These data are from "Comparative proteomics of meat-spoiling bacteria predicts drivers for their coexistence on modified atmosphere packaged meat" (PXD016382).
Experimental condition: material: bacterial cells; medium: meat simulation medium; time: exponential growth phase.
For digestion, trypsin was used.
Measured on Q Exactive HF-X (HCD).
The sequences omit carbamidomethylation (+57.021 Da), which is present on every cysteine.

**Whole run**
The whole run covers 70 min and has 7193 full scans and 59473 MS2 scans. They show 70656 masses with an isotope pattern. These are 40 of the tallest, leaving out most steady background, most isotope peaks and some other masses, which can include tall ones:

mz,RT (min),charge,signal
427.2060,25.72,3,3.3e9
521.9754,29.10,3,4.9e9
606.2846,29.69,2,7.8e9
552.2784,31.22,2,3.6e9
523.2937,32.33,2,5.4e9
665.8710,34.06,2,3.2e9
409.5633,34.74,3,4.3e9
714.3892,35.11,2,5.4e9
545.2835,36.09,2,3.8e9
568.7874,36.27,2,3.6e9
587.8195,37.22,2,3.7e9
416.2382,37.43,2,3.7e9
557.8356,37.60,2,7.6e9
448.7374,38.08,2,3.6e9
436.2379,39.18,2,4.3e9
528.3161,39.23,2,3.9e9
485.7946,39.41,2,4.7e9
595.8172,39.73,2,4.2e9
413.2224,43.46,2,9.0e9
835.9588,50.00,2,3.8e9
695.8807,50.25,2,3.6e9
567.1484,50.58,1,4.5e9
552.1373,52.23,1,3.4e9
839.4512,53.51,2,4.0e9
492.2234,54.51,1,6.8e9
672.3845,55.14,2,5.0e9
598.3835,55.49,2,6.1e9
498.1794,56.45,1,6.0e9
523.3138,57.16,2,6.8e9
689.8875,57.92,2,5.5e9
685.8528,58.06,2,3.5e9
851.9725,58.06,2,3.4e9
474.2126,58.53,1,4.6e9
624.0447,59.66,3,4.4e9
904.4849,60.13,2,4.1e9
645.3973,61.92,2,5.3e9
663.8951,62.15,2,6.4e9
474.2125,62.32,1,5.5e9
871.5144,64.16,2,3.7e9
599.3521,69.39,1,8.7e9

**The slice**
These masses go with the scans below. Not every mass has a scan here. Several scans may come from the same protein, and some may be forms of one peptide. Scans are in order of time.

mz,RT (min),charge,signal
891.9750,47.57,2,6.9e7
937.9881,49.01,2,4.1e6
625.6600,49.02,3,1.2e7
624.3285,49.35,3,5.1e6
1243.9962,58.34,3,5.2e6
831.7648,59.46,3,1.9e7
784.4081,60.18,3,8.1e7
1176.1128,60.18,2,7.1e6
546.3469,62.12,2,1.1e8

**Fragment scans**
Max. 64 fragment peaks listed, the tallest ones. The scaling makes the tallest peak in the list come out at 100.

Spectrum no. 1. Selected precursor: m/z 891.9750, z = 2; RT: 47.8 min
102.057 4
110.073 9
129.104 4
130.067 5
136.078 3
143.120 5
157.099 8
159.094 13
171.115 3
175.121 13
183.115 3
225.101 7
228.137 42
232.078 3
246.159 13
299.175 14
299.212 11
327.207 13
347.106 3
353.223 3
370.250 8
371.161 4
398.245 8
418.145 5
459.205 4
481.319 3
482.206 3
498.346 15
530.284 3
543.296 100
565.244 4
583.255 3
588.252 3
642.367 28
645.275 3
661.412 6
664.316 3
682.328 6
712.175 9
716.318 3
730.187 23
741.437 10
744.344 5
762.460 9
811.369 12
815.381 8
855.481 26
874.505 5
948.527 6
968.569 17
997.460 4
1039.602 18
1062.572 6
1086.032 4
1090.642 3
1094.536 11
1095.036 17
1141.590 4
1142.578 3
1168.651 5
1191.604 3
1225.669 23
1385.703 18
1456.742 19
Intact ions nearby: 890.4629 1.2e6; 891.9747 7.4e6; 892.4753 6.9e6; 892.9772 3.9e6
Ions assigned: 175.121 y1 +R | 246.159 y2 +A | 543.296 y5 +PAE | 642.367 y6 +V | 741.437 y7 +V | 855.481 y8 +N | 968.569 y9 +L | 1039.602 y10 +A | 171.115 b2 +GI | 744.344 b8 | 815.381 b9 +A | 1141.590 b12 +LNV | 143.120 a2 | 299.175 int. ALN | 327.207 int. LNV | 398.245 int. ALNV | 102.057 immonium E
First choice: GIAVACGDALNVVPAEAR (99%)

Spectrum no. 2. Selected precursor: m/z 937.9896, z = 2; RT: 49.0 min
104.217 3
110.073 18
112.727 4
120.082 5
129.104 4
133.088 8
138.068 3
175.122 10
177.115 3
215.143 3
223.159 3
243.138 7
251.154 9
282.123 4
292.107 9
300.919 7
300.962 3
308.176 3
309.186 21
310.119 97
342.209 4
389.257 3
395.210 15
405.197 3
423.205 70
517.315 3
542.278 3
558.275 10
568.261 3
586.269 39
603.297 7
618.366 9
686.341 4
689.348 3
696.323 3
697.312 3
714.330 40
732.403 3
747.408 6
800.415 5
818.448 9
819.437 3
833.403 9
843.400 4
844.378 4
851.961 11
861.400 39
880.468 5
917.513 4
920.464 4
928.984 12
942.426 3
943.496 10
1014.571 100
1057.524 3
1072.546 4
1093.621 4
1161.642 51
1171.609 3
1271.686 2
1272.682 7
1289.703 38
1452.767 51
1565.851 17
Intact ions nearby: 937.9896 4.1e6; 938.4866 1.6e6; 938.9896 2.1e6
Ions assigned: 175.122 y1 +R | 389.257 y3 +TL | 517.315 y4 +Q | 618.366 y5 +T | 747.408 y6 +E | 818.448 y7 +A | 917.513 y8 +V | 1014.571 y9 +P | 1161.642 y10 +F | 1289.703 y11 +Q | 1452.767 y12 +Y | 1565.851 y13 +L | 851.961 y14^2 +H | 880.468 y15^2 +G | 310.119 b3 +DGH | 423.205 b4 +L | 586.269 b5 +Y | 714.330 b6 +Q | 861.400 b7 +F | 1057.524 b9 +PV | 1271.686 y11-H2O | 1272.682 y11-NH3 | 292.107 b3-H2O | 405.197 b4-H2O | 568.261 b5-H2O | 696.323 b6-H2O | 844.378 b7-NH3 | 282.123 a3 | 395.210 a4 | 558.275 a5 | 833.403 a7 | 928.984 parent-H2O^2 | 215.143 int. TL | 223.159 int. HL-CO | 251.154 int. HL | 308.176 int. GHL | 542.278 int. HLYQ | 110.073 immonium H | 120.082 immonium F
First choice: DGHLYQFPVAETQTLR (99%)

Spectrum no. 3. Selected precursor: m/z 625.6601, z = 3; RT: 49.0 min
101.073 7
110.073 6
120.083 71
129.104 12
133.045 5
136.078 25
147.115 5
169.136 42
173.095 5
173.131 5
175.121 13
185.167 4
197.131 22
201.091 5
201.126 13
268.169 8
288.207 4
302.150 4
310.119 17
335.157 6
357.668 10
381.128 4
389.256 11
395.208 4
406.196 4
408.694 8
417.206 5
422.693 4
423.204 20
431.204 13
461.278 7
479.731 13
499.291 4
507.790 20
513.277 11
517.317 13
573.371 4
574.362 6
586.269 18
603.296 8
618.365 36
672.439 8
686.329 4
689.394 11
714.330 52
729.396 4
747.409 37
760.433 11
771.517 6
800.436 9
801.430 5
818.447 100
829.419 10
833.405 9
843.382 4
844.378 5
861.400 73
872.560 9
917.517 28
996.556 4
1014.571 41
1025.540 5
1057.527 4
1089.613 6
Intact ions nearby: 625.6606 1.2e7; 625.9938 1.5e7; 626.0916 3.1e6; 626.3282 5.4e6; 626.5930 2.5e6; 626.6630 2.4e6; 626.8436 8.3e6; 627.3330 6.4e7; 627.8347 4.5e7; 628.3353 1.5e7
The same neutral mass as scan 2, at another charge and at about the same time. The peaks in common include that scan's y1, y3, y4, y5, y6, y7, y8 and y9.
Ions assigned: 175.121 y1 +R | 288.207 y2 +L | 389.256 y3 +T | 517.317 y4 +Q | 618.365 y5 +T | 747.409 y6 +E | 818.447 y7 +A | 917.517 y8 +V | 1014.571 y9 +P | 507.790 y9^2 | 310.119 b3 +DGH | 423.204 b4 +L | 586.269 b5 +Y | 714.330 b6 +Q | 357.668 b6^2 | 861.400 b7 +F | 431.204 b7^2 | 479.731 b8^2 +P | 1057.527 b9 +V | 729.396 y6-H2O | 800.436 y7-H2O | 996.556 y9-H2O | 843.382 b7-H2O | 844.378 b7-NH3 | 422.693 b7-NH3^2 | 395.208 a4 | 833.405 a7 | 169.136 int. PV-CO | 173.095 int. AE-CO | 197.131 int. PV | 201.091 int. AE | 268.169 int. PVA | 101.073 immonium Q | 110.073 immonium H | 120.083 immonium F | 136.078 immonium Y
First choice: DGHLYQFPVAETQTLR (99%)

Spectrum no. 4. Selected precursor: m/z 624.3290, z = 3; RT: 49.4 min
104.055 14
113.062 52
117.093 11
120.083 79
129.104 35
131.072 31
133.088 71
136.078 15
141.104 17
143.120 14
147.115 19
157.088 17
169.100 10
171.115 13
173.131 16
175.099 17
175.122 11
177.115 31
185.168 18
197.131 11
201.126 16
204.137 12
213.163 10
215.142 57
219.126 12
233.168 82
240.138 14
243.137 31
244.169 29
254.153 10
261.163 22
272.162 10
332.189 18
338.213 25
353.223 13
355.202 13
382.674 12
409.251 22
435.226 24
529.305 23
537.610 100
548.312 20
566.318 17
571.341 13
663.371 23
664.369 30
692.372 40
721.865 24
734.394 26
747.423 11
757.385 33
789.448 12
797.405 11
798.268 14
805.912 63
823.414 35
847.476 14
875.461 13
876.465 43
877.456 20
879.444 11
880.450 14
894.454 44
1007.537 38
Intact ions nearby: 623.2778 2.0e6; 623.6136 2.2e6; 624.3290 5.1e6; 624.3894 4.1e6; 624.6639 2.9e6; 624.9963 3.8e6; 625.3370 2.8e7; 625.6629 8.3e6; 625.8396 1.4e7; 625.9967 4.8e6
Ions assigned: 147.115 y1 +K | 204.137 y2 +G | 435.226 y5 +SGS | 548.312 y6 +L | 734.394 y7 +W | 847.476 y8 +L | 721.865 y13^2 | 757.385 y14^2 +A | 805.912 y15^2 +P | 537.610 y15^3 | 879.444 y16^2 +F | 261.163 b2 +LF | 129.104 y1-H2O | 797.405 y15-NH3^2 | 233.168 a2 | 120.083 immonium F
First choice: LFPADNQTHLWLSGSGK (99%)

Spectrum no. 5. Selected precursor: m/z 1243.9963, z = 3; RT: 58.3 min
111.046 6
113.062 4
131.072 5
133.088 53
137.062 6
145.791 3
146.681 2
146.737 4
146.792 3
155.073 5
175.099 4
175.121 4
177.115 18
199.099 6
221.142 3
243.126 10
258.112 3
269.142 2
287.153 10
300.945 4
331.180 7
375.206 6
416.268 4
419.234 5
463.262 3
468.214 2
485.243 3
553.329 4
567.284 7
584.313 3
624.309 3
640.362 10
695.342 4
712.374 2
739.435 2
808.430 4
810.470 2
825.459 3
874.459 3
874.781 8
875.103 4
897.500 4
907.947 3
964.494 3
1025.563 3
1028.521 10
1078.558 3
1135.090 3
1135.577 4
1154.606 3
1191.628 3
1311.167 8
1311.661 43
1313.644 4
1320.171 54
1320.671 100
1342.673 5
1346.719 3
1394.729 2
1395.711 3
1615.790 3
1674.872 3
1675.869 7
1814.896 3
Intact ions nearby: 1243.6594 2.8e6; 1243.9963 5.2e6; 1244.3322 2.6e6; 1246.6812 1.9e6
Ions assigned: 175.121 y1 +R | 416.268 y3 +QL | 553.329 y4 +H | 640.362 y5 +S | 739.435 y6 +V | 810.470 y7 +A | 897.500 y8 +S | 1025.563 y9 +Q | 1154.606 y10 +E
First choice: ISILYLLEKQELN(deam)VGAIAQCLGM(ox)EQSAVSHQLR with an M+1 precursor (40%) or ISILYLLEKQELNVGAIAQCLGM(ox)EQSAVSHQLR with an M+2 precursor (15%) or ISILYLLEKQ(deam)ELNVGAIAQCLGM(ox)EQSAVSHQLR with an M+1 precursor (15%) or ISILYLLEKQELNVGAIAQ(deam)CLGM(ox)EQSAVSHQLR with an M+1 precursor (15%)

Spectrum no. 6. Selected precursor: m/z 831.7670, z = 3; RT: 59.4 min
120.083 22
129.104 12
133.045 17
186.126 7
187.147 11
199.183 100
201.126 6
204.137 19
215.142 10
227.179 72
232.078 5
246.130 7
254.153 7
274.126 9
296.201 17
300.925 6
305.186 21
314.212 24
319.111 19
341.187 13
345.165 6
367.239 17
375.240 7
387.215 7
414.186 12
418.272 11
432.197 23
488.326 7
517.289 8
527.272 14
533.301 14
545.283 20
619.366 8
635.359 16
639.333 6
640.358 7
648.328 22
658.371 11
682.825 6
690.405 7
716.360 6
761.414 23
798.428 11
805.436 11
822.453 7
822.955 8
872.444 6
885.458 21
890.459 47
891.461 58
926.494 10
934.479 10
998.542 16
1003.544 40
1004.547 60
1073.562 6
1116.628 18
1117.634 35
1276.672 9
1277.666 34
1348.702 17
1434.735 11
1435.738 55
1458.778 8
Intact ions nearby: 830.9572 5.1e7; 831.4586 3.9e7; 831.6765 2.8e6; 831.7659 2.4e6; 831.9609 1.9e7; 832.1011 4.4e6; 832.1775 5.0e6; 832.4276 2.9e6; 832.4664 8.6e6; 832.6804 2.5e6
Ions assigned: 635.359 y5 | 798.428 y6 +Y | 885.458 y7 +S | 998.542 y8 +I | 682.825 b12-H2O^2
First choice: EHQAACIETIQTLISYPSYLR (60%)

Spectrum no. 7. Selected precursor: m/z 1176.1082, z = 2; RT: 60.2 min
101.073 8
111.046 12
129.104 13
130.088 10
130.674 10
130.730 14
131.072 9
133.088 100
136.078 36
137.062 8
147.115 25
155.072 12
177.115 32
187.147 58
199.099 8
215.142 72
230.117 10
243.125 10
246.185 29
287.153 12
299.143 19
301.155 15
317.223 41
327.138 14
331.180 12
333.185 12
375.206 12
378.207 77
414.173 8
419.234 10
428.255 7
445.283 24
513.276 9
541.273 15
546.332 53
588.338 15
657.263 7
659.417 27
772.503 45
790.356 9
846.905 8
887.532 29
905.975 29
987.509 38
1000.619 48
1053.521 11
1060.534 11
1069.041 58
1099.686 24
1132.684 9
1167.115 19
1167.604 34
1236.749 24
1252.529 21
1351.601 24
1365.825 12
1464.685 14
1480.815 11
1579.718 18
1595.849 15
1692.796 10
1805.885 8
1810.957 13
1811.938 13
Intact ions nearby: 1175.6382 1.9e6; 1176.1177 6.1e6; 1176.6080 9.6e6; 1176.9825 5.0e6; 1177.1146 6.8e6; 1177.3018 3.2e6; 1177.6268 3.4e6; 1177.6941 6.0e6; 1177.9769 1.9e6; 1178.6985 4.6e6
Ions assigned: 147.115 y1 +K | 246.185 y2 +V | 317.223 y3 +A | 445.283 y4 +Q | 546.332 y5 +T | 659.417 y6 +L | 772.503 y7 +L | 887.532 y8 +D | 1000.619 y9 +L | 1099.686 y10 +V | 1236.749 y11 +H | 1480.815 y13 +DE | 1595.849 y14 +D | 1810.957 y16 +SQ | 905.975 y16^2 | 987.509 y17^2 +Y | 1069.041 y18^2 +Y | 215.142 b2 +TI | 378.207 b3 +Y | 541.273 b4 +Y | 1252.529 b10 | 1351.601 b11 +V | 1464.685 b12 +L | 1579.718 b13 +D | 790.356 b13^2 | 1692.796 b14 +L | 846.905 b14^2 | 1805.885 b15 +L | 1053.521 b18^2 +TQA | 129.104 y1-H2O | 130.088 y1-NH3 | 428.255 y4-NH3 | 1060.534 y18-NH3^2 | 187.147 a2 | 513.276 a4 | 1167.604 parent-NH3^2 | 230.117 int. TQ | 299.143 int. YY-CO | 301.155 int. TQA | 327.138 int. YY | 414.173 int. YYS | 101.073 immonium Q | 136.078 immonium Y
First choice: TIYYSQDDEHVLDLLTQAVK (99%)

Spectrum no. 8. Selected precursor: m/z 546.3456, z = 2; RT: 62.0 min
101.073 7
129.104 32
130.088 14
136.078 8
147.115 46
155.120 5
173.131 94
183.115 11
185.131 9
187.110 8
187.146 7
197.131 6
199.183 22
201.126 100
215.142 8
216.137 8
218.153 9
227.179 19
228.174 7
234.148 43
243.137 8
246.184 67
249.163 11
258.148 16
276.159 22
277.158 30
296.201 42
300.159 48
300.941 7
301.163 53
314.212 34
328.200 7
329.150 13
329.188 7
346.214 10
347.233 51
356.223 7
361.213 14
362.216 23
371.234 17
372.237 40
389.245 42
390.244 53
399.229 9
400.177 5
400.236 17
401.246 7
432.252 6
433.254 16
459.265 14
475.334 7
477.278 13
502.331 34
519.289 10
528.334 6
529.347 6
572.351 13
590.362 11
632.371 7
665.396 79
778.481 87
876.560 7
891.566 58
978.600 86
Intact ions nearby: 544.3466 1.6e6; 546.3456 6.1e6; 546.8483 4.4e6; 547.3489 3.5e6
Ions assigned: 147.115 y1 +K | 276.159 y2 +E | 389.245 y3 +L | 502.331 y4 +L | 665.396 y5 +Y | 778.481 y6 +L | 891.566 y7 +I | 978.600 y8 +S | 201.126 b2 +IS | 314.212 b3 +I | 590.362 b5 +LY | 129.104 y1-H2O | 130.088 y1-NH3 | 258.148 y2-H2O | 371.234 y3-H2O | 183.115 b2-H2O | 296.201 b3-H2O | 572.351 b5-H2O | 173.131 a2 | 199.183 int. IL-CO | 215.142 int. LE-CO | 227.179 int. IL | 243.137 int. LE | 249.163 int. LY-CO | 277.158 int. LY | 356.223 int. LLE | 390.244 int. ILY | 477.278 int. SILY | 519.289 int. YLLE | 136.078 immonium Y
First choice: ISILYLLEK (99%)

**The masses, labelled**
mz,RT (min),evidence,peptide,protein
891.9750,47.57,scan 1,GIAVACGDALNVVPAEAR,a variant or close relative of Dipeptidase (A0A7Z8G4U7)
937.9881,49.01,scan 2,DGHLYQFPVAETQTLR,Sucrose-6-phosphate hydrolase (A0A5F0MG11)
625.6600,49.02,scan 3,DGHLYQFPVAETQTLR,Sucrose-6-phosphate hydrolase (A0A5F0MG11)
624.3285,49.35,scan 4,LFPADNQTHLWLSGSGK,Sucrose-6-phosphate hydrolase (A0A5F0MG11)
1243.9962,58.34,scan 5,ISILYLLEKQELN(deam)VGAIAQCLGM(ox)EQSAVSHQLR with an M+1 precursor (uncertain),ArsR family transcriptional regulator (A0A5F0N5Z0)
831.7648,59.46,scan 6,EHQAACIETIQTLISYPSYLR (uncertain),"Dipeptidase (A0A7Z8G4U7), if the peptide is right"
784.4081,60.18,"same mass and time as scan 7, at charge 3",TIYYSQDDEHVLDLLTQAVK,ArsR family transcriptional regulator (A0A5F0N5Z0)
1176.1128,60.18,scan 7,TIYYSQDDEHVLDLLTQAVK,ArsR family transcriptional regulator (A0A5F0N5Z0)
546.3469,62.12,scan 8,ISILYLLEK,ArsR family transcriptional regulator (A0A5F0N5Z0)

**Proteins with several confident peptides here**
- Scans 2, 3 and 4: 2 peptides of Sucrose-6-phosphate hydrolase (CKN69_04530, A0A5F0MG11). These scans cover residues 333-348 and 465-481 of its 494 residues.
- Scans 5, 7 and 8: 3 peptides of ArsR family transcriptional regulator (CKN69_00405, A0A5F0N5Z0). These scans cover residues 29-61 and 77-96 of its 102 residues.